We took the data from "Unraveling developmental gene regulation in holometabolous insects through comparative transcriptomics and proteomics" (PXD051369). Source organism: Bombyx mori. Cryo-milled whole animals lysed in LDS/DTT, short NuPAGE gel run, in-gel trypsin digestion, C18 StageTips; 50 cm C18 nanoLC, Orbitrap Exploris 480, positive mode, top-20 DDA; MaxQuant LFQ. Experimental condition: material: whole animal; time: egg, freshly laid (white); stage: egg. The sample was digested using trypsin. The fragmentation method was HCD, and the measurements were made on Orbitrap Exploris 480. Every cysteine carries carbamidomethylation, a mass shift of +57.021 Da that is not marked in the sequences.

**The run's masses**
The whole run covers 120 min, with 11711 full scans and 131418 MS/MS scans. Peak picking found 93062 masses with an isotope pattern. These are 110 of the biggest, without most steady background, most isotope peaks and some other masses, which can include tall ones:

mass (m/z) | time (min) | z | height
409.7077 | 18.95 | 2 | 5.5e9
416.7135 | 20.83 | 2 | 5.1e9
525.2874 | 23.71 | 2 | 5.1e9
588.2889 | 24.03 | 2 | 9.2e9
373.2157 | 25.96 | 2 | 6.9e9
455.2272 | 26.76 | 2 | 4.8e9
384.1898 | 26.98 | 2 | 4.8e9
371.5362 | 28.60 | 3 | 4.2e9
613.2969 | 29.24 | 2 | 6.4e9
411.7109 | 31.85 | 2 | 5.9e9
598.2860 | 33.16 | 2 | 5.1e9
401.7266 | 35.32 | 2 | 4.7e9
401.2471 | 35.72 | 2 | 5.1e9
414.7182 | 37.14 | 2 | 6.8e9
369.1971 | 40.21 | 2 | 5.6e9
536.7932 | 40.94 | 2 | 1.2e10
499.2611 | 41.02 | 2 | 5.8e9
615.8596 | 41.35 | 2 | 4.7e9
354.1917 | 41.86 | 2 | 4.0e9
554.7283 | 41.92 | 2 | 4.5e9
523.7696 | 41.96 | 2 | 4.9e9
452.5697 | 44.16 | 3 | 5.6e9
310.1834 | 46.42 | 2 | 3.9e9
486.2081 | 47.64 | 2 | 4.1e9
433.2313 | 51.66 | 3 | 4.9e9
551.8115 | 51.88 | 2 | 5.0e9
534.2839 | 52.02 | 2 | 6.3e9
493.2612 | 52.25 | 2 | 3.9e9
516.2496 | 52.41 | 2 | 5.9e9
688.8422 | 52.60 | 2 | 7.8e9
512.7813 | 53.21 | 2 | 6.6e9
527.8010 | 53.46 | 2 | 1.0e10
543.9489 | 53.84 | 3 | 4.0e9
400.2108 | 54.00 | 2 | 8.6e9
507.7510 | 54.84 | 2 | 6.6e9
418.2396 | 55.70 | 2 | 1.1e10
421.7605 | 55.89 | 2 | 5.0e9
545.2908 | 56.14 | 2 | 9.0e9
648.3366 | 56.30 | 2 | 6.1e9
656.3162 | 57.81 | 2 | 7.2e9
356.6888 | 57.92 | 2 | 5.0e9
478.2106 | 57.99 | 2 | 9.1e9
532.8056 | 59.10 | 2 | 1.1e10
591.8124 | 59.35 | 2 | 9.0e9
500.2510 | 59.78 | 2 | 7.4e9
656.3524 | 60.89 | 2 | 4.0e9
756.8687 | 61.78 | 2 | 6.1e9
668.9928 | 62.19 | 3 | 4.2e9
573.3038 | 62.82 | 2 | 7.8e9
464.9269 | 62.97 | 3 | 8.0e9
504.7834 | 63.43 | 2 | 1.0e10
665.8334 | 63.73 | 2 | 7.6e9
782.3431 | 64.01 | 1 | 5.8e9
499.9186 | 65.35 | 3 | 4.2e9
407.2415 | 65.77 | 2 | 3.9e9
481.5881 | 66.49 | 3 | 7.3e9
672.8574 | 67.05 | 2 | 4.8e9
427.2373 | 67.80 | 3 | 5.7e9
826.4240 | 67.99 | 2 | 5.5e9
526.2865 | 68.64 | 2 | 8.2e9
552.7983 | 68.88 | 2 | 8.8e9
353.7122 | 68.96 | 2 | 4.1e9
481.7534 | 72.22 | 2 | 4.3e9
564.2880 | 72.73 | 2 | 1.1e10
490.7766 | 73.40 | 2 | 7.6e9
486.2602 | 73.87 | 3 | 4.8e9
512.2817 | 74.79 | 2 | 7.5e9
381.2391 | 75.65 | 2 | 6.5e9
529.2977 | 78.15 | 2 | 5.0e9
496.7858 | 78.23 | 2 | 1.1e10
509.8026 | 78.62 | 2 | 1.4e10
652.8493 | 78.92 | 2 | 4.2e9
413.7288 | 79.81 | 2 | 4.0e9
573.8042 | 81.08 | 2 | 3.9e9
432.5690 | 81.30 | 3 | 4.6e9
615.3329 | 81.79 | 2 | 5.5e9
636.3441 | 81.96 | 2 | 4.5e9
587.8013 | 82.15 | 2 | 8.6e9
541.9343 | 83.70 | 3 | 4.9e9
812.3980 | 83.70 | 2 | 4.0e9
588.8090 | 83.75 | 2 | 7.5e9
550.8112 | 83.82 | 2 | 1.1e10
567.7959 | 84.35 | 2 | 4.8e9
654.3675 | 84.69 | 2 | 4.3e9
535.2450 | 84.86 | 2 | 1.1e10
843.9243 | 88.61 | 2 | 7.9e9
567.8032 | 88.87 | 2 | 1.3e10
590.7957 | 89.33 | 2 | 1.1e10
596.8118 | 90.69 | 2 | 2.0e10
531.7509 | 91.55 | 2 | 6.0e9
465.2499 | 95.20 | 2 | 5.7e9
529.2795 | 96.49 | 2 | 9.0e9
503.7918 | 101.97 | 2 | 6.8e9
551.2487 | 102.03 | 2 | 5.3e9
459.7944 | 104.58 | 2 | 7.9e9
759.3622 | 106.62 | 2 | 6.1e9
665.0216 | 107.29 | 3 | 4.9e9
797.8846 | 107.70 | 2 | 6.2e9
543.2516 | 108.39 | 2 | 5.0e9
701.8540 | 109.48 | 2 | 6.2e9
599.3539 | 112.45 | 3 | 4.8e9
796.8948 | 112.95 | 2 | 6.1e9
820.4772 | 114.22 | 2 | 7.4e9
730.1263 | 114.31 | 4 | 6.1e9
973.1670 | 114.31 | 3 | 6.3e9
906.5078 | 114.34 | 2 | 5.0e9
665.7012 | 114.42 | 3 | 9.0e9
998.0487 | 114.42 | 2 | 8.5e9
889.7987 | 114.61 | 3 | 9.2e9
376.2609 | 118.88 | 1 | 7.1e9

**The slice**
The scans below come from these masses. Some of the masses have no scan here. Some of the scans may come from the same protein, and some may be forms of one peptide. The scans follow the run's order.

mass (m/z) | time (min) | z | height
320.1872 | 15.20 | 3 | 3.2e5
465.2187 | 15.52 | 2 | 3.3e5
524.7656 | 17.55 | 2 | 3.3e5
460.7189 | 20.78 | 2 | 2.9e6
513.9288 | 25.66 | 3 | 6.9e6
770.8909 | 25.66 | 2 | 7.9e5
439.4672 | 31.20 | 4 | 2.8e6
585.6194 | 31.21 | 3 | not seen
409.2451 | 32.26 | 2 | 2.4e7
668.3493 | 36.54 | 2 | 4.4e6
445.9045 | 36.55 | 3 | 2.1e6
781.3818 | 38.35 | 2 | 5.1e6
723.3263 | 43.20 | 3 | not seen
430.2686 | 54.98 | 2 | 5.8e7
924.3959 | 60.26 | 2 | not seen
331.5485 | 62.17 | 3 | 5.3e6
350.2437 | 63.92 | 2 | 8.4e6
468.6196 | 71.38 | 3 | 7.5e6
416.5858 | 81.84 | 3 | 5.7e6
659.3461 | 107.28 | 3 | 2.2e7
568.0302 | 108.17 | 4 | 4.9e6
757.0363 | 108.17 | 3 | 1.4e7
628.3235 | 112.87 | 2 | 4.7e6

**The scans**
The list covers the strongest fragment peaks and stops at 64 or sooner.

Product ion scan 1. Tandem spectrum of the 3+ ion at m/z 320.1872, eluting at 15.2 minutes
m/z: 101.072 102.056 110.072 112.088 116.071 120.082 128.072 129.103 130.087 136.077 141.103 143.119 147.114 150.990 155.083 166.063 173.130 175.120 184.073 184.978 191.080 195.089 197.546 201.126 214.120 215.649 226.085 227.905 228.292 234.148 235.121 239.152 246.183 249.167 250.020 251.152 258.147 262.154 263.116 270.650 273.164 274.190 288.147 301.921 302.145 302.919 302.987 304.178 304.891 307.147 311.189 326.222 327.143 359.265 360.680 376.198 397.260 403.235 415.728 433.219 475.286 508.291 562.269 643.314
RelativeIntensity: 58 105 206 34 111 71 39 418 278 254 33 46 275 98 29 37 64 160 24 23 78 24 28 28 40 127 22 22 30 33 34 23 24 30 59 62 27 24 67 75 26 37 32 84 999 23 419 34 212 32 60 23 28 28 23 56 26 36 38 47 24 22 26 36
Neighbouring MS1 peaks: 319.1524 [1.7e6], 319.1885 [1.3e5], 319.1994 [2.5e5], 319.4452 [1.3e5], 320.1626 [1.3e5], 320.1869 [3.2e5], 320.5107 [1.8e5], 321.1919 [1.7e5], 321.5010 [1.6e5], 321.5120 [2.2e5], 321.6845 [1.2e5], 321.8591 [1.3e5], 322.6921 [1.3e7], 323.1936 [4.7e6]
Best candidate: KAVDDVRR [uncertain]
From: guanylate kinase (693084, Q2F688), if the peptide is right
Marked peaks: 175.120 -> y1, 215.649 -> y3(2+), 415.728 -> y7(2+), 643.314 -> y5-NH3, 112.088 -> imm R-NH3, 141.103 -> b3-H2O(2+), 273.164 -> y4(2+)

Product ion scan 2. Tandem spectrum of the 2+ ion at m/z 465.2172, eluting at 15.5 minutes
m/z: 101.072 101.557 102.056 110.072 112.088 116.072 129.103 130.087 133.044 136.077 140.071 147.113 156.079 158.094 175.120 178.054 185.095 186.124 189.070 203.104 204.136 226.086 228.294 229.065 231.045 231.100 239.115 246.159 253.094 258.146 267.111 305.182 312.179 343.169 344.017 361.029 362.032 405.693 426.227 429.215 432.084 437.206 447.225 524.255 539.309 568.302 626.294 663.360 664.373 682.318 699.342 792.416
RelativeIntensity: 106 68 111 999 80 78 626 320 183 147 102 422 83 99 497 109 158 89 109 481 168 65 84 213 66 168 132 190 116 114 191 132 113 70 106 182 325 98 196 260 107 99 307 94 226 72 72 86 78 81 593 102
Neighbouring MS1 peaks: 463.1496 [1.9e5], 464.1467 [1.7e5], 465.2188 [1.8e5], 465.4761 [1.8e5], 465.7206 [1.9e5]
Best candidate: TECLNHR [secure]
From: Proteasome subunit alpha type (A0A8R1WES0)
Marked peaks: 110.072 -> imm H, 699.342 -> y5, 175.120 -> y1, 203.104 -> a2, 539.309 -> y4, 426.227 -> y3, 133.044 -> imm C(cam), 231.100 -> b2, 312.179 -> y2, 102.056 -> imm E, 158.094 -> y1-NH3, 405.693 -> y6-H2O(2+), 682.318 -> y5-NH3, 112.088 -> imm R-NH3

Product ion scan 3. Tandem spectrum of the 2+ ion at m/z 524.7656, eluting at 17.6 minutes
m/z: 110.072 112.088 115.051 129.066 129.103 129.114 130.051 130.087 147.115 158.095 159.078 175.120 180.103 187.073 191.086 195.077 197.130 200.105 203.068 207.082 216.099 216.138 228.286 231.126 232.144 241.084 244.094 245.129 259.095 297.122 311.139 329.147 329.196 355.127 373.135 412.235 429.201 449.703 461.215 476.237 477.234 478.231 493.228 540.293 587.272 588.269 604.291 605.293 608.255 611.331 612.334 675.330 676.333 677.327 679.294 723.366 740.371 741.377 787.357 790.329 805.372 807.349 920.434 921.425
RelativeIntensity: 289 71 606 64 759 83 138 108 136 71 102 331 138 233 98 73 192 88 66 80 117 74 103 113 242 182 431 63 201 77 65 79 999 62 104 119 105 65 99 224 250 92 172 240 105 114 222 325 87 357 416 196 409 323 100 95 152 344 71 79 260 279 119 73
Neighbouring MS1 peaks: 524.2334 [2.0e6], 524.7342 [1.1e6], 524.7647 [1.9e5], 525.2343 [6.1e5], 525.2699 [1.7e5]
Best candidate: KIQADTGCR [probable]
From: Bombyx homolog of P-element somatic inhibitor (BmPSI, A8R081)
Marked peaks: 175.120 -> y1, 807.349 -> y7, 493.228 -> y4, 920.434 -> y8, 429.201 -> b8-NH3(2+), 679.294 -> y6, 608.255 -> y5, 129.114 -> imm R, 790.329 -> y7-NH3, 112.088 -> imm R-NH3, 158.095 -> y1-NH3
Likely also present: GGEEAQM(ox)PGR, charge 2, m/z 524.23; its peaks: 115.051 -> b2, 232.144 -> y2, 244.094 -> b3, 329.196 -> y3, 476.237 -> y4, 604.291 -> y5, 675.330 -> y6

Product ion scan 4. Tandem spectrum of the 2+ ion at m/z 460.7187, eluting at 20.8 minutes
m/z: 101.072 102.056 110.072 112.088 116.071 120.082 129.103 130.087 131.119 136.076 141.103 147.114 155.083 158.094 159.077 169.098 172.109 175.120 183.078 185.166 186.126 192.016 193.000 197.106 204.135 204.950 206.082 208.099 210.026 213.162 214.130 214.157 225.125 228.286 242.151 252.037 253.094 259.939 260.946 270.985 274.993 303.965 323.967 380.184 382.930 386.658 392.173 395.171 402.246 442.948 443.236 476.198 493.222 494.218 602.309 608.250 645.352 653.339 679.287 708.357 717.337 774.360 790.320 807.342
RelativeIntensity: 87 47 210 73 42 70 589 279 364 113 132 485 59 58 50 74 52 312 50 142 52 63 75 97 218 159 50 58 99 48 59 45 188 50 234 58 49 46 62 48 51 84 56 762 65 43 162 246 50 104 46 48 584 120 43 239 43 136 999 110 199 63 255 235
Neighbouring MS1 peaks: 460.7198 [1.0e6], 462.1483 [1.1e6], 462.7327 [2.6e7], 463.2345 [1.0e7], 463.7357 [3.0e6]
Compared with scan 3, this peptide measures about 128.09 Da lighter. Shared peaks include scan 3's y1, y4, y5, y6 and y7.
Best candidate: IQADTGCR [secure]
From: Bombyx homolog of P-element somatic inhibitor (BmPSI, A8R081)
Marked peaks: 679.287 -> y6, 493.222 -> y4, 175.120 -> y1, 790.320 -> y7-NH3, 395.171 -> y7-H2O(2+), 608.250 -> y5, 807.342 -> y7, 242.151 -> b2, 225.125 -> b2-NH3, 392.173 -> y3, 101.072 -> imm Q, 112.088 -> imm R-NH3, 158.094 -> y1-NH3, 476.198 -> y4-NH3, 214.157 -> a2

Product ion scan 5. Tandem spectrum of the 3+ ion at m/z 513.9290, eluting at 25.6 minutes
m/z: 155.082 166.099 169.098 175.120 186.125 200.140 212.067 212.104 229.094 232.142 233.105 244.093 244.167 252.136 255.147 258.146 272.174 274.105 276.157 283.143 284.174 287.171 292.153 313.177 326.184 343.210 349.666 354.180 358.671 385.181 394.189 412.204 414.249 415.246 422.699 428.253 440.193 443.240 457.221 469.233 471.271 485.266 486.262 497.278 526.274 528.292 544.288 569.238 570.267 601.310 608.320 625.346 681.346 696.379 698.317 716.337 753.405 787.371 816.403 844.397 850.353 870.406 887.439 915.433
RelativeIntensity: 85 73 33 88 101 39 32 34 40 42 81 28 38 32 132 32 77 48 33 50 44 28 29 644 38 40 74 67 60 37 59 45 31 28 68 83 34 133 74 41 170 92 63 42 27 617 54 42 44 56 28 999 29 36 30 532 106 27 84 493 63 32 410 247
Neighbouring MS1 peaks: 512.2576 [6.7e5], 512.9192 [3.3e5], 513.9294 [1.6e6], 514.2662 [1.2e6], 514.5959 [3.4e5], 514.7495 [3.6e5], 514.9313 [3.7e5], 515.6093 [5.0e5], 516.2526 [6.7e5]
Best candidate: RGGTATGDAGAPGGAAPR [secure]
From: Proteasome subunit alpha type (A0A8R1WES0)
Marked peaks: 625.346 -> y7, 313.177 -> y7(2+), 528.292 -> y6, 716.337 -> b8, 844.397 -> b10, 887.439 -> a11, 915.433 -> b11, 471.271 -> y5, 443.240 -> b5, 255.147 -> y2-NH3, 753.405 -> y9, 175.120 -> y1, 155.082 -> PG internal, 816.403 -> a10, 272.174 -> y2, 349.666 -> b8-H2O(2+), 422.699 -> b10(2+), 354.180 -> PGGAA internal, 358.671 -> b8(2+), 394.189 -> b9(2+), 601.310 -> b7, 544.288 -> b6, 283.143 -> GAPG internal, 274.105 -> TGD internal, 343.210 -> y3, 326.184 -> y3-NH3, 385.181 -> b9-H2O(2+), 696.379 -> y8, 212.104 -> PGG internal, 169.098 -> AP internal, 414.249 -> y4, 292.153 -> b7-H2O(2+), 415.246 -> a5, 244.093 -> GDA internal, 608.320 -> y7-NH3, 787.371 -> b9, 526.274 -> b6-H2O

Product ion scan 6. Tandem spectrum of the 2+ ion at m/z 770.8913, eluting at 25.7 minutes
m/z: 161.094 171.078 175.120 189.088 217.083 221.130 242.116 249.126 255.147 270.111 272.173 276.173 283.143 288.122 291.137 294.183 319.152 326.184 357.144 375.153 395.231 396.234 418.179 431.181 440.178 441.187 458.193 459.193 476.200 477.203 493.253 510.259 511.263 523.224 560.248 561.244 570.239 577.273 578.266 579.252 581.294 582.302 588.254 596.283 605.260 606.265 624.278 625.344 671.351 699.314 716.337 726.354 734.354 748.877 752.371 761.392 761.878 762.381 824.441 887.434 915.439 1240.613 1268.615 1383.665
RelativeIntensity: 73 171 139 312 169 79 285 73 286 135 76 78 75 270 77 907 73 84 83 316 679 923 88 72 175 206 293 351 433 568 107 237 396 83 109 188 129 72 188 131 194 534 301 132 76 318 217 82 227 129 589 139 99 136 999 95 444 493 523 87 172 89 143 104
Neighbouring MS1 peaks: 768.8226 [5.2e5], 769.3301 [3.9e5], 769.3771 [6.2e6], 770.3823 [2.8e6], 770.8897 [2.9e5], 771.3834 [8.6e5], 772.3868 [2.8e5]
Best candidate: RGGTATGDAGAPGGAAPR via the M+1 peak [probable]
From: Proteasome subunit alpha type (A0A8R1WES0)
Marked peaks: 396.234 -> y4-H2O, 716.337 -> b8, 824.441 -> y10, 762.381 -> prec-NH3(2+) 13C, 761.878 -> prec-NH3(2+), 511.263 -> y6-NH3, 255.147 -> y2-NH3, 915.439 -> b11, 1268.615 -> b16, 175.120 -> y1, 699.314 -> b8-NH3, 1383.665 -> y17, 761.392 -> prec-H2O(2+), 1240.613 -> a16, 887.434 -> a11, 326.184 -> y3-NH3, 625.344 -> y7, 272.173 -> y2, 283.143 -> GAPG internal

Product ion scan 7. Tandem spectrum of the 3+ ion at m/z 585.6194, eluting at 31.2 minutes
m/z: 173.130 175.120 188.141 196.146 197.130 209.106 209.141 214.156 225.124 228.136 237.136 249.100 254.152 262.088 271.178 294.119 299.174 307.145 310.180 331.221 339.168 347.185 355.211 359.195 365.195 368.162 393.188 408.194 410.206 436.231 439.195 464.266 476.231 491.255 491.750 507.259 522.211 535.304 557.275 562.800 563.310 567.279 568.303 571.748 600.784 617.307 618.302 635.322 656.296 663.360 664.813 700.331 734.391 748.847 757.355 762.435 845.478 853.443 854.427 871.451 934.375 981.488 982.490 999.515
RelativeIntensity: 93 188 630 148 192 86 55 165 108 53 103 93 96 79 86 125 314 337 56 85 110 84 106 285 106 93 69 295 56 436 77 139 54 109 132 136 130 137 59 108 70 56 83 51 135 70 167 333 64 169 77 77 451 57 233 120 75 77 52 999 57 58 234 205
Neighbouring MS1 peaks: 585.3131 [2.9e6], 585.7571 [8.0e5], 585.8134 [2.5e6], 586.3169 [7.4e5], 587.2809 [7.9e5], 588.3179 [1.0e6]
Best candidate: QINAQSGAHCELDRR [probable]
From: Bombyx homolog of P-element somatic inhibitor (BmPSI, A8R081)
Marked peaks: 757.355 -> y13(2+), 175.120 -> y1, 214.156 -> a2, 600.784 -> y10(2+), 339.168 -> b3-NH3, 225.124 -> b2-NH3, 331.221 -> y2, 664.813 -> y11(2+), 700.331 -> y12(2+), 656.296 -> y11-NH3(2+), 748.847 -> y13-NH3(2+), 410.206 -> b4-NH3

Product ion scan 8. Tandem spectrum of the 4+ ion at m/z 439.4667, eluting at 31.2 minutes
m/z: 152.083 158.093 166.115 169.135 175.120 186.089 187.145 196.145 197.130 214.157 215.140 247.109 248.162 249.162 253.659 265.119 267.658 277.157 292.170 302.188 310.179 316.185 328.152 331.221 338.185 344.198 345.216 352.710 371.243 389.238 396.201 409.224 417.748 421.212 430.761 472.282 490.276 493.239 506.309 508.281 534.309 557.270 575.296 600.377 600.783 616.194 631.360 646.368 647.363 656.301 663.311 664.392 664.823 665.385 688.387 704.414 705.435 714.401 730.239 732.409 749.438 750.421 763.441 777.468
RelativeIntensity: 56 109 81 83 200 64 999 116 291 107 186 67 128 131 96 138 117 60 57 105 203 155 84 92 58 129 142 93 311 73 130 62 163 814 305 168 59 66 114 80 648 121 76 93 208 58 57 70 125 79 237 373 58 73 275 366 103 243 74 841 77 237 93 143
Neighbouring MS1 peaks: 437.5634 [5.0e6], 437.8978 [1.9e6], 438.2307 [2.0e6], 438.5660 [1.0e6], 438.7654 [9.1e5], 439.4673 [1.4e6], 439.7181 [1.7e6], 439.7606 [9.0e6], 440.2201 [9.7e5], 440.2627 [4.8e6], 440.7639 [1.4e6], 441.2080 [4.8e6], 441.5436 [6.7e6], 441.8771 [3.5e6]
Same neutral mass as scan 7, at another charge and at about the same time. The peaks in common include that scan's y1, y2, y10(2+) and y11(2+).
Best candidate: QINAQSGAHCELDRR [probable]
From: Bombyx homolog of P-element somatic inhibitor (BmPSI, A8R081)
Marked peaks: 688.387 -> y5, 600.783 -> y10(2+), 175.120 -> y1, 557.270 -> y9(2+), 158.093 -> y1-NH3, 214.157 -> a2, 331.221 -> y2, 166.115 -> y2(2+), 656.301 -> y11-NH3(2+), 493.239 -> y7(2+), 409.224 -> b4-H2O, 338.185 -> b3-H2O, 664.823 -> y11(2+)
Likely also present: TLRYPTK, charge 2, m/z 439.76; its peaks: 215.140 -> b2, 248.162 -> y2, 345.216 -> y3, 371.243 -> b3, 508.281 -> y4, 534.309 -> b4, 631.360 -> b5, 732.409 -> b6, 777.468 -> y6

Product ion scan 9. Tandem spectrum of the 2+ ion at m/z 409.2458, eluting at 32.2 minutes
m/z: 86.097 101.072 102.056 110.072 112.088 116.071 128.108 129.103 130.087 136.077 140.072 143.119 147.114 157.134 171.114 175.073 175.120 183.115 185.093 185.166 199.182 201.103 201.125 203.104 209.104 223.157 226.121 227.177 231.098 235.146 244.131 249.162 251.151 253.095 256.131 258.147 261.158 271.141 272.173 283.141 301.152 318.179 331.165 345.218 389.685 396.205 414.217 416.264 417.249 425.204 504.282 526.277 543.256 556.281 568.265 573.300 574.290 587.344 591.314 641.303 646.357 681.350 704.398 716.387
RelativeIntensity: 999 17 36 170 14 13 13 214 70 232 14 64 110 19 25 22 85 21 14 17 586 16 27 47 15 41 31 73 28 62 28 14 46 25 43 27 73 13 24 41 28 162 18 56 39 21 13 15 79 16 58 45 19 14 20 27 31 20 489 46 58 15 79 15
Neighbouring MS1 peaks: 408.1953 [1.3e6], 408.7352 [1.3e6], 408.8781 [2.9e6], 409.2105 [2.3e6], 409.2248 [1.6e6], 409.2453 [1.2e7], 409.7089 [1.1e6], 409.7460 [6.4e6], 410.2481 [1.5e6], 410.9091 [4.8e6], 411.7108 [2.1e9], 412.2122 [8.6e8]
Best candidate: LISSVGNK [secure]
From: Proteasome subunit alpha type (A0A8R1WES0)
Marked peaks: 86.097 -> imm L/I, 199.182 -> a2, 591.314 -> y6, 129.103 -> y1-H2O, 318.179 -> y3, 147.114 -> y1, 417.249 -> y4, 704.398 -> y7, 227.177 -> b2, 261.158 -> y2, 130.087 -> y1-NH3, 504.282 -> y5, 574.290 -> y6-NH3, 244.131 -> y2-NH3, 301.152 -> y3-NH3, 201.125 -> IS internal, 573.300 -> y6-H2O, 175.073 -> SS internal, 183.115 -> IS-H2O internal, 331.165 -> SSVG internal, 271.141 -> VGN internal

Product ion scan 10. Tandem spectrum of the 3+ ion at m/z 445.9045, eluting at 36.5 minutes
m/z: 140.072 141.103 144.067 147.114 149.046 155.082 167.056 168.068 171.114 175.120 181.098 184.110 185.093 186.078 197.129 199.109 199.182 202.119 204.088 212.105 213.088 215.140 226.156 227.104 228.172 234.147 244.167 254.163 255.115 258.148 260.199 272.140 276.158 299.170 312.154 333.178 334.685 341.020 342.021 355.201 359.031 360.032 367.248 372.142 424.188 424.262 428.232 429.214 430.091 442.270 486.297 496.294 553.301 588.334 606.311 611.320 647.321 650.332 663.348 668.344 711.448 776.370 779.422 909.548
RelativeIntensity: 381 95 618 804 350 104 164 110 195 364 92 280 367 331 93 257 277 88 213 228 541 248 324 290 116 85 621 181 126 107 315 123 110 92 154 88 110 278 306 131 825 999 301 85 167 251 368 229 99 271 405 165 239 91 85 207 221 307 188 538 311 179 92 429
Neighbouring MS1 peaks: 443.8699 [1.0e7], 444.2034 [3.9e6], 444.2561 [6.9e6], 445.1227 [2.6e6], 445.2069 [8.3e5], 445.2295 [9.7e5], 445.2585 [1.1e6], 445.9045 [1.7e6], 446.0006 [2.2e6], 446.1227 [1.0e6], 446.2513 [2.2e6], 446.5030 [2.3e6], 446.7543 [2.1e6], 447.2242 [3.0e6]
Best candidate: RPLEDGPEPTPK [secure]
From: Bombyx homolog of P-element somatic inhibitor (BmPSI, A8R081)
Marked peaks: 147.114 -> y1, 244.167 -> y2, 668.344 -> b6, 175.120 -> b3-H2O(2+), 226.156 -> y2-H2O, 650.332 -> b6-H2O, 367.248 -> b3, 442.270 -> y4, 424.262 -> y4-H2O, 553.301 -> y5-H2O, 611.320 -> b5, 254.163 -> b2, 496.294 -> b4, 334.685 -> y6(2+)

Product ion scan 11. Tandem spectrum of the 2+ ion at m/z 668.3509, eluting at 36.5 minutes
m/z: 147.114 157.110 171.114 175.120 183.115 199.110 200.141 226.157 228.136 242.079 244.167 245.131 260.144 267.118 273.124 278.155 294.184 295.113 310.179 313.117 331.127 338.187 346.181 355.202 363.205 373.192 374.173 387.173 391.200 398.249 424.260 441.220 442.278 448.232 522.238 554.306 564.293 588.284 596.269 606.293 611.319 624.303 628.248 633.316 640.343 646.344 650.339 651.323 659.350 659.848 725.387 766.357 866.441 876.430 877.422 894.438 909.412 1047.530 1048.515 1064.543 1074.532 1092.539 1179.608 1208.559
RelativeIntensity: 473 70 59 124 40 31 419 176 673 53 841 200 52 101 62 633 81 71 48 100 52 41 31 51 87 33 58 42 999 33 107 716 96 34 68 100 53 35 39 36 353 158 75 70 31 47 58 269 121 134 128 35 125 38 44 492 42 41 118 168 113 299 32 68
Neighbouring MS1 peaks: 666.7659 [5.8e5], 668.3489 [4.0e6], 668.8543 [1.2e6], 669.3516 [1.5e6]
Same neutral mass as scan 10, in a different charge state and at about the same time. The peaks in common include scan 10's b5, y1 and y2.
Best candidate: RPLEDGPEPTPK [probable]
From: Bombyx homolog of P-element somatic inhibitor (BmPSI, A8R081)
Marked peaks: 244.167 -> y2, 894.438 -> b8, 147.114 -> y1, 611.319 -> b5, 1092.539 -> b10, 226.157 -> y2-H2O, 1064.543 -> a10, 659.848 -> prec-H2O(2+) 13C, 725.387 -> y7, 866.441 -> a8, 659.350 -> prec-H2O(2+), 1074.532 -> b10-H2O, 424.260 -> y4-H2O, 876.430 -> b8-H2O, 1179.608 -> y11

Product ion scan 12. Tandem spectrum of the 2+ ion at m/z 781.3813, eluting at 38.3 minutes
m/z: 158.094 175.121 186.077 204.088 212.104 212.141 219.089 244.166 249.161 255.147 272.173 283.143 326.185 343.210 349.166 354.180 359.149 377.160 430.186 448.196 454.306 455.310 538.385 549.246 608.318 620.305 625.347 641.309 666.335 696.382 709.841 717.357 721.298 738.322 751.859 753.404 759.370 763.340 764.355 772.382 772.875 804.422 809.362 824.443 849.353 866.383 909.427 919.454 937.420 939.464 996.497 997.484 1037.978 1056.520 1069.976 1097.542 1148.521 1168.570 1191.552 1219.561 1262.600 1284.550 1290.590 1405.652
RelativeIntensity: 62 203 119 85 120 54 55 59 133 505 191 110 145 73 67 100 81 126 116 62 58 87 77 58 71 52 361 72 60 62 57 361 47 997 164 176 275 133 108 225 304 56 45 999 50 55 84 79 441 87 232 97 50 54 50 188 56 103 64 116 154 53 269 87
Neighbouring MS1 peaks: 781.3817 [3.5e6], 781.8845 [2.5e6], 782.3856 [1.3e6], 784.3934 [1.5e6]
Best candidate: no peptide assigned

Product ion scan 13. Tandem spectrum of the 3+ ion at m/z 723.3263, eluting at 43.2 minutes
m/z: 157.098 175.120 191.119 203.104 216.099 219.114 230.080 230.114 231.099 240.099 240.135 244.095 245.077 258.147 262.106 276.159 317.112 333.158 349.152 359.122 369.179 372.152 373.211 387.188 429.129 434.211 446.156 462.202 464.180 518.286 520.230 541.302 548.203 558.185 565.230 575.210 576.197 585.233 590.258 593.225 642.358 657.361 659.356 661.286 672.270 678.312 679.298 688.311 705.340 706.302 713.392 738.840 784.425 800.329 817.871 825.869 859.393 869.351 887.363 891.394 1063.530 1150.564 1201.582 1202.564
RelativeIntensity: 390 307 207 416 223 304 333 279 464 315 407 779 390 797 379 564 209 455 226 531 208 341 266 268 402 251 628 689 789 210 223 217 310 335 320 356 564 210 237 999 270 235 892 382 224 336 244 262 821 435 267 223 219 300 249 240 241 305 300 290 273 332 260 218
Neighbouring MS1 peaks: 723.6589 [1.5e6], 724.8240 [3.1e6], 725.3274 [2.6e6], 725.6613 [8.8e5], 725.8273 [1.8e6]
Best candidate: unknown

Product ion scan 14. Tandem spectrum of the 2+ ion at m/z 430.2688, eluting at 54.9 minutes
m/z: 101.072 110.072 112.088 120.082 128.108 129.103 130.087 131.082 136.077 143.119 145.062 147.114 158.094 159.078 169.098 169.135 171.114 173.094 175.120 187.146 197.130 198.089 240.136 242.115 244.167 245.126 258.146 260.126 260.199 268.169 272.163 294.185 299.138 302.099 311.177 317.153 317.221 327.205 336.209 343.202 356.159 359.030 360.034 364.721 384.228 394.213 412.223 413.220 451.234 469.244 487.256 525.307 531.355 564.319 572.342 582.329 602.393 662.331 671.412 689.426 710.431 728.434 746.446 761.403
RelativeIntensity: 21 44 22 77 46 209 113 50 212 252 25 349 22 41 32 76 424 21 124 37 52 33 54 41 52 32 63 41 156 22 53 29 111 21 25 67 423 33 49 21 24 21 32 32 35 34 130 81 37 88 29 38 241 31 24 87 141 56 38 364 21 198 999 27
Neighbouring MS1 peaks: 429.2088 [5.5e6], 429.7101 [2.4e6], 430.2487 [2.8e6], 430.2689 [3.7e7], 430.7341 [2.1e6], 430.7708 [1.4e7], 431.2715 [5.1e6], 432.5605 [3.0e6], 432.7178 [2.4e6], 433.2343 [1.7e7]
Best candidate: LGSATIGLK [secure]
From: Proteasome subunit alpha type (A0A8R1WES0)
Marked peaks: 746.446 -> y8, 171.114 -> b2, 317.221 -> y3, 689.426 -> y7, 147.114 -> y1, 143.119 -> a2, 531.355 -> y5, 129.103 -> y1-H2O, 728.434 -> y8-H2O, 260.199 -> y2, 602.393 -> y6, 412.223 -> b5-H2O, 130.087 -> y1-NH3, 582.329 -> b7-H2O, 258.146 -> b3, 240.136 -> b3-H2O, 272.163 -> TIG internal, 131.082 -> SA-CO internal, 336.209 -> y7-H2O(2+), 242.115 -> SAT-H2O internal, 260.126 -> SAT internal, 159.078 -> SA internal, 525.307 -> b6-H2O, 671.412 -> y7-H2O, 364.721 -> y8-H2O(2+), 311.177 -> b4-H2O, 145.062 -> GS internal, 173.094 -> AT internal, 343.202 -> ATIG internal

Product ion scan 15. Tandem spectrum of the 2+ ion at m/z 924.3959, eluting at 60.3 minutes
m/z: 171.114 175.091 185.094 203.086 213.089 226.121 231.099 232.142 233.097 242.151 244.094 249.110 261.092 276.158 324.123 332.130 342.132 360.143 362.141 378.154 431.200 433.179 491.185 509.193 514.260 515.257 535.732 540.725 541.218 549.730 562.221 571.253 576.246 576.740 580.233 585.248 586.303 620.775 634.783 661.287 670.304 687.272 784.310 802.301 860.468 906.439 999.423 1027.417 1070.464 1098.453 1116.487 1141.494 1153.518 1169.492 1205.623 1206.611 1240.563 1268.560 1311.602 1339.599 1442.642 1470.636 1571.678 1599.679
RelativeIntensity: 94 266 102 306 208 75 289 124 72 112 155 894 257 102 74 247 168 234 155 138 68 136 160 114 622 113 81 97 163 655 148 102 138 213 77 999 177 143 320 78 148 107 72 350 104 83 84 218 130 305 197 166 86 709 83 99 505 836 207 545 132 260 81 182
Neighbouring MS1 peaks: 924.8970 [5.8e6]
Best candidate: DQGDDRDPQAAVAMETE [secure]
From: Proteasome subunit alpha type (A0A8R1WES0)
Marked peaks: 585.248 -> b11(2+), 249.110 -> y2, 1268.560 -> b12, 1169.492 -> b11, 549.730 -> b10(2+), 1339.599 -> b13, 1240.563 -> a12, 802.301 -> b7, 634.783 -> b12(2+), 203.086 -> AM internal, 1098.453 -> b10, 231.099 -> y2-H2O, 175.091 -> AM-CO internal, 1470.636 -> b14, 261.092 -> ME internal, 332.130 -> AME internal, 360.143 -> y3-H2O, 1027.417 -> b9, 576.740 -> b11-NH3(2+), 213.089 -> DP internal, 1311.602 -> a13, 1599.679 -> b15, 1141.494 -> a11, 541.218 -> b10-NH3(2+), 491.185 -> y4-H2O, 362.141 -> MET internal, 244.094 -> b2, 562.221 -> y5-H2O, 670.304 -> b13(2+), 378.154 -> y3, 576.246 -> b11-H2O(2+), 433.179 -> AMET internal, 1442.642 -> a14, 1070.464 -> a10, 509.193 -> y4, 242.151 -> AAV internal, 687.272 -> b6, 185.094 -> DP-CO internal, 540.725 -> b10-H2O(2+), 171.114 -> AV internal, 999.423 -> a9, 1571.678 -> a15, 661.287 -> y6-H2O, 580.233 -> y5, 226.121 -> PQ internal, 233.097 -> ME-CO internal, 431.200 -> VAME internal

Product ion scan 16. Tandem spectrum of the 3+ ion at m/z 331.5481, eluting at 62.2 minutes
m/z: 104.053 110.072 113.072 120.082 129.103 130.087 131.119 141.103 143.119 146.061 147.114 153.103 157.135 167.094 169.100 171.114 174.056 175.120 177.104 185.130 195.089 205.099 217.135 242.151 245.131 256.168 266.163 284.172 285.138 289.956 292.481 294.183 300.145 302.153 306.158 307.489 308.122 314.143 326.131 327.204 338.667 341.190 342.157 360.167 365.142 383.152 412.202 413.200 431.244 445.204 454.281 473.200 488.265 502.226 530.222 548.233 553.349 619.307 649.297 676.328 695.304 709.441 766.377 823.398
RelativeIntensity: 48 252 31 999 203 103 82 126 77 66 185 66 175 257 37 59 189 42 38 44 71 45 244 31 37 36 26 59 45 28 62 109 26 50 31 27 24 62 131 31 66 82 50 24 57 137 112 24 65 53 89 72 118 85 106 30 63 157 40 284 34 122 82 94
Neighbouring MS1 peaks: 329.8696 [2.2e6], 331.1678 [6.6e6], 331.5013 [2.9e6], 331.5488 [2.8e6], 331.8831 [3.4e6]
Best candidate: VAIGVVIGHK [secure]
From: Bombyx homolog of P-element somatic inhibitor (BmPSI, A8R081)
Marked peaks: 110.072 -> imm H, 129.103 -> y1-H2O, 147.114 -> y1, 709.441 -> y7, 130.087 -> y1-NH3, 454.281 -> y4, 143.119 -> a2, 153.103 -> b2-H2O, 553.349 -> y5, 171.114 -> b2, 284.172 -> y2, 266.163 -> y2-H2O

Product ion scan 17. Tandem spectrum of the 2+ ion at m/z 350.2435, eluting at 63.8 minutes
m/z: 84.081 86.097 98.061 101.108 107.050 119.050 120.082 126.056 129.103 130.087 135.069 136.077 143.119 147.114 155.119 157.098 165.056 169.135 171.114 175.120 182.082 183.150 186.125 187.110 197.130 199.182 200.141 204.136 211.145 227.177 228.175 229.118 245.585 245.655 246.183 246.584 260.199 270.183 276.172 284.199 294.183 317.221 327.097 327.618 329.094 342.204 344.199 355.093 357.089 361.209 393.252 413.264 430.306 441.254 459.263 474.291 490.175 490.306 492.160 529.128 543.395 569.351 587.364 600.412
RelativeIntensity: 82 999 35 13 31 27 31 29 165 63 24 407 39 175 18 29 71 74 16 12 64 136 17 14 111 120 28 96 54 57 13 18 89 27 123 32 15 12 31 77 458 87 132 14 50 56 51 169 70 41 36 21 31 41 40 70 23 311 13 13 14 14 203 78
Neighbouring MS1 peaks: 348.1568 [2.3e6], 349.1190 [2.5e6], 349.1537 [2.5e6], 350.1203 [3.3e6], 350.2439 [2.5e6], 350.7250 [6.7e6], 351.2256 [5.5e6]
Best candidate: VGLIIGK [probable]
From: Bombyx homolog of P-element somatic inhibitor (BmPSI, A8R081)
Marked peaks: 86.097 -> imm L/I, 147.114 -> y1, 129.103 -> a2, 204.136 -> y2, 317.221 -> y3, 84.081 -> imm K-NH3, 600.412 -> y6, 284.199 -> GLI internal, 130.087 -> y1-NH3, 430.306 -> y4, 157.098 -> b2, 186.125 -> y2-H2O, 543.395 -> y5, 187.110 -> y2-NH3, 101.108 -> imm K, 270.183 -> b3

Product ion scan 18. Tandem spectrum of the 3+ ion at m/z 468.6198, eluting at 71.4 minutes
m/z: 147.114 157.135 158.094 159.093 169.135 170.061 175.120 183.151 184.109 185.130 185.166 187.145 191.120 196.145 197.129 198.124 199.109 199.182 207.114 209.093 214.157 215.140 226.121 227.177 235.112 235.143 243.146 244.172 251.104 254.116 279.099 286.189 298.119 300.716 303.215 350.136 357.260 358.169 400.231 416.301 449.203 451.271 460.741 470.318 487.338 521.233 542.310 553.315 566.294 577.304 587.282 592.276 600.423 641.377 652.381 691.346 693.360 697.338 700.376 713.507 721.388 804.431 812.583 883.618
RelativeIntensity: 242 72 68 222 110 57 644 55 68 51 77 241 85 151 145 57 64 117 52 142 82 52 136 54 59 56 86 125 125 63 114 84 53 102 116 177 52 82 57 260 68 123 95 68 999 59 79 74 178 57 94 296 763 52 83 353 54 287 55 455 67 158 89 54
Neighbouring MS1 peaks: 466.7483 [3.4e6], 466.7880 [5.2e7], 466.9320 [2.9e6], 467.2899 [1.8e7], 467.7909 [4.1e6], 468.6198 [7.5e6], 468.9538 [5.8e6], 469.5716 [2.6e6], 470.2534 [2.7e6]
Best candidate: NKDYAVLIALKR [secure]
From: Proteasome subunit alpha type (A0A8R1WES0)
Marked peaks: 487.338 -> y4, 600.423 -> y5, 175.120 -> y1, 713.507 -> y6, 691.346 -> b6, 592.276 -> b5, 416.301 -> y3, 350.136 -> DYA internal, 804.431 -> b7, 226.121 -> b2-NH3, 244.172 -> y4(2+), 251.104 -> DY-CO internal, 199.182 -> LI-CO internal, 303.215 -> y2, 279.099 -> DY internal, 300.716 -> y5(2+), 812.583 -> y7, 243.146 -> b2, 286.189 -> y2-NH3, 157.135 -> IA-CO internal, 158.094 -> y1-NH3, 449.203 -> DYAV internal, 521.233 -> b4, 883.618 -> y8, 227.177 -> LI internal, 357.260 -> y6(2+), 185.130 -> IA internal

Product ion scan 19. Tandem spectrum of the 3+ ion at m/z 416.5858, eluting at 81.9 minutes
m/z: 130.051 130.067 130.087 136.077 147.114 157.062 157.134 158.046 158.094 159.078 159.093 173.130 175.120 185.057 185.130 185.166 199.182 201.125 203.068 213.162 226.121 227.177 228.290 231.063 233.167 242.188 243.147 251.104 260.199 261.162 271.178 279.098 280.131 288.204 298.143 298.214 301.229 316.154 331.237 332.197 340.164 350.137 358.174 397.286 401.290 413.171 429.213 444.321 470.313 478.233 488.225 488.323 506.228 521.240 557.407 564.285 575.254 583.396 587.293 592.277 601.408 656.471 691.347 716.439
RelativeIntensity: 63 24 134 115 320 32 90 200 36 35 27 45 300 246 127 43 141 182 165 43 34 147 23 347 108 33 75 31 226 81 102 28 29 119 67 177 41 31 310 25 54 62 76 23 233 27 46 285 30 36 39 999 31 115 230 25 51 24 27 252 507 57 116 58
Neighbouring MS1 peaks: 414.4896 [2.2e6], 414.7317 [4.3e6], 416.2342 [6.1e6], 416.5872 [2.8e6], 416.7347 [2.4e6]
Compared with scan 18, this peptide measures about 156.10 Da lighter. The peaks in common include that scan's b2, b4, b5 and b6. Moved by the same mass: scan 18's y2 to 147.114 (y1 here), y3 to 260.199 (y2 here), y4 to 331.237 (y3 here), y5 to 444.321 (y4 here), y6 to 557.407 (y5 here).
Best candidate: NKDYAVLIALK [secure]
From: Proteasome subunit alpha type (A0A8R1WES0)
Marked peaks: 147.114 -> y1, 331.237 -> y3, 444.321 -> y4, 592.277 -> b5, 557.407 -> y5, 260.199 -> y2, 298.214 -> LIA internal, 130.087 -> y1-NH3, 691.347 -> b6, 136.077 -> imm Y, 521.240 -> b4, 358.174 -> b3, 243.147 -> b2, 350.137 -> DYA internal, 656.471 -> y6, 340.164 -> b3-H2O, 575.254 -> b5-NH3, 478.233 -> KDYA internal, 226.121 -> b2-NH3, 242.188 -> y2-H2O, 564.285 -> a5, 397.286 -> AVLI internal

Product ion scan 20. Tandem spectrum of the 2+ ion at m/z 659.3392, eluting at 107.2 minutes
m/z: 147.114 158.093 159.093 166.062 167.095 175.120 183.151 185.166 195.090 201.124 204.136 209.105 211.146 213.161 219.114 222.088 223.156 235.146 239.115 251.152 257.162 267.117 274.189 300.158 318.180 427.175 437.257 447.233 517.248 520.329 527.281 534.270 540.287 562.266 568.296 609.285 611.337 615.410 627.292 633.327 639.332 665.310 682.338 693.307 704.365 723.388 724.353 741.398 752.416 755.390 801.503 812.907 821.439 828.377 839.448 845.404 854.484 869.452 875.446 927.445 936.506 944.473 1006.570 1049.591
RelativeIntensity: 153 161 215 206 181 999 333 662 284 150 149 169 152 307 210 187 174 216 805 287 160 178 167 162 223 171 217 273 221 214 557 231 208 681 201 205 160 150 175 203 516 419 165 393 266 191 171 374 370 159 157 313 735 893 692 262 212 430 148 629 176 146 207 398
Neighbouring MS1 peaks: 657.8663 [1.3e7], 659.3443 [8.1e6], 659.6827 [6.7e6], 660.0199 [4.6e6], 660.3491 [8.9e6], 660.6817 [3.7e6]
Best candidate: none found

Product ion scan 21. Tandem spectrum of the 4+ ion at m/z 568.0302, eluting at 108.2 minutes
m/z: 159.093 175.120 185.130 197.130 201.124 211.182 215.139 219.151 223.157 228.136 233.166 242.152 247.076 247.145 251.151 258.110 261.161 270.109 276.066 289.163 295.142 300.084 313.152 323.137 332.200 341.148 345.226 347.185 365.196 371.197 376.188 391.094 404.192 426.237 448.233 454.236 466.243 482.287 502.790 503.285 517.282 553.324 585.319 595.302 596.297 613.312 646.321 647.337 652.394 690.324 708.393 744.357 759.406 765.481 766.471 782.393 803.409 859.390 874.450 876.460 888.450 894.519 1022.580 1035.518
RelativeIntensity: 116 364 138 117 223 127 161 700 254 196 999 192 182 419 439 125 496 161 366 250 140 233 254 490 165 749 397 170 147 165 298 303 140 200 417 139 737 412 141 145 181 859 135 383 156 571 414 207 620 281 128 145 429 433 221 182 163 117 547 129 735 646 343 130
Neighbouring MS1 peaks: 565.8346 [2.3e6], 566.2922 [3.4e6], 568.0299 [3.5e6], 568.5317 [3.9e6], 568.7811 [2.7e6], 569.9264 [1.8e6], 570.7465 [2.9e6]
Best candidate: HLNTFMDCDLQELVAHGLR [secure]
From: Proteasome subunit alpha type (A0A8R1WES0)
Marked peaks: 553.324 -> y5, 466.243 -> b4, 894.519 -> y8, 652.394 -> y6, 613.312 -> b5, 251.151 -> b2, 765.481 -> y7, 448.233 -> b4-H2O, 482.287 -> y4, 345.226 -> y3, 595.302 -> b5-H2O, 175.120 -> y1, 1022.580 -> y9, 391.094 -> DCD internal, 223.157 -> a2, 347.185 -> b3-H2O, 371.197 -> LQE internal, 365.196 -> b3, 744.357 -> b6, 503.285 -> y9-NH3(2+), 502.790 -> y9-H2O(2+), 585.319 -> a5, 859.390 -> b7

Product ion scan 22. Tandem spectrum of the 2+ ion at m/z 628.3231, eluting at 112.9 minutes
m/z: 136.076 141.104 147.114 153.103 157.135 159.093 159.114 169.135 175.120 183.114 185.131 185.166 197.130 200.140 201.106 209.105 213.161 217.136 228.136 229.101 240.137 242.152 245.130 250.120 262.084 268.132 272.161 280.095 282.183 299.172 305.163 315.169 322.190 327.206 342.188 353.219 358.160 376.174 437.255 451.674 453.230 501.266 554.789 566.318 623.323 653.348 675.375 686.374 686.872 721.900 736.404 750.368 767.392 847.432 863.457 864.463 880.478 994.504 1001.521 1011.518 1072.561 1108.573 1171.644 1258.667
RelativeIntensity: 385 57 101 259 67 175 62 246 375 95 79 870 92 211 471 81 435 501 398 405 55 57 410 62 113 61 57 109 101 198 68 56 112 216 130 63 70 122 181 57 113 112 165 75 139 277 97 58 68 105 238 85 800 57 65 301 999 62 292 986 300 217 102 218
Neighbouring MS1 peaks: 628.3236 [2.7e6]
Best candidate: FPMLNSLMFR [secure]
From: Golgi SNAP receptor complex member 1 (101743225, A0A8R1WKJ6)
Marked peaks: 880.478 -> y7, 1011.518 -> y8, 767.392 -> y6, 217.136 -> a2, 201.106 -> PM-CO internal, 245.130 -> b2, 229.101 -> PM internal, 228.136 -> LN internal, 175.120 -> y1, 653.348 -> y5, 1108.573 -> y9, 200.140 -> LN-CO internal, 554.789 -> y9(2+), 342.188 -> PML internal, 376.174 -> b3, 453.230 -> y3, 322.190 -> y2, 750.368 -> y6-NH3, 566.318 -> y4, 358.160 -> b3-H2O, 305.163 -> y2-NH3, 863.457 -> y7-NH3, 315.169 -> LNS internal

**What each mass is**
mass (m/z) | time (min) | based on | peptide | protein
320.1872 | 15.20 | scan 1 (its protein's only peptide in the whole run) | KAVDDVRR (only a guess) | guanylate kinase (Q2F688), if the peptide is right (rests on one peptide)
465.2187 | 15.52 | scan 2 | TECLNHR | Proteasome subunit alpha type (A0A8R1WES0)
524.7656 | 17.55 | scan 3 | KIQADTGCR | BmPSI
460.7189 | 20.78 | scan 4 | IQADTGCR | BmPSI
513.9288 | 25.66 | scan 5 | RGGTATGDAGAPGGAAPR | Proteasome subunit alpha type (A0A8R1WES0)
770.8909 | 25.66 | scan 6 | RGGTATGDAGAPGGAAPR via the M+1 peak | Proteasome subunit alpha type (A0A8R1WES0)
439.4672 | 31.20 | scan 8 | QINAQSGAHCELDRR | BmPSI
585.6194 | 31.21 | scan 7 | QINAQSGAHCELDRR | BmPSI
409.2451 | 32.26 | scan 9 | LISSVGNK | Proteasome subunit alpha type (A0A8R1WES0)
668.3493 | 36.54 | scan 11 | RPLEDGPEPTPK | BmPSI
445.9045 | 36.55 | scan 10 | RPLEDGPEPTPK | BmPSI
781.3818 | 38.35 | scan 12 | not assigned | -
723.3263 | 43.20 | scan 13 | not assigned | -
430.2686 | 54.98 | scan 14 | LGSATIGLK | Proteasome subunit alpha type (A0A8R1WES0)
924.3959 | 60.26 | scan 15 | DQGDDRDPQAAVAMETE | Proteasome subunit alpha type (A0A8R1WES0)
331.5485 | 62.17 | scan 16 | VAIGVVIGHK | BmPSI
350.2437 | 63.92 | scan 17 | VGLIIGK | BmPSI
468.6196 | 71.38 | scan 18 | NKDYAVLIALKR | Proteasome subunit alpha type (A0A8R1WES0)
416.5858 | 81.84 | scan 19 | NKDYAVLIALK | Proteasome subunit alpha type (A0A8R1WES0)
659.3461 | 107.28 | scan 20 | not assigned | -
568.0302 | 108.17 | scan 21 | HLNTFMDCDLQELVAHGLR | Proteasome subunit alpha type (A0A8R1WES0)
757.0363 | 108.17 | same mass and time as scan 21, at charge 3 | HLNTFMDCDLQELVAHGLR | Proteasome subunit alpha type (A0A8R1WES0)
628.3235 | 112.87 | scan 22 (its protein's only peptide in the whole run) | FPMLNSLMFR | Golgi SNAP receptor complex member 1 (A0A8R1WKJ6) (rests on one peptide)

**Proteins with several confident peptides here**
- Scans 2, 5, 6, 9, 14, 15, 18, 19 and 21: 8 peptides of Proteasome subunit alpha type (A0A8R1WES0). These scans cover residues 31-51, 90-96, 108-115, 175-193 and 242-276 of its 276 residues.
- Scans 3, 4, 7, 8, 10, 11, 16 and 17: 6 peptides of Bombyx homolog of P-element somatic inhibitor (BmPSI, A8R081). These scans cover residues 39-50, 208-214, 306-315, 321-329 and 429-443 of its 703 residues.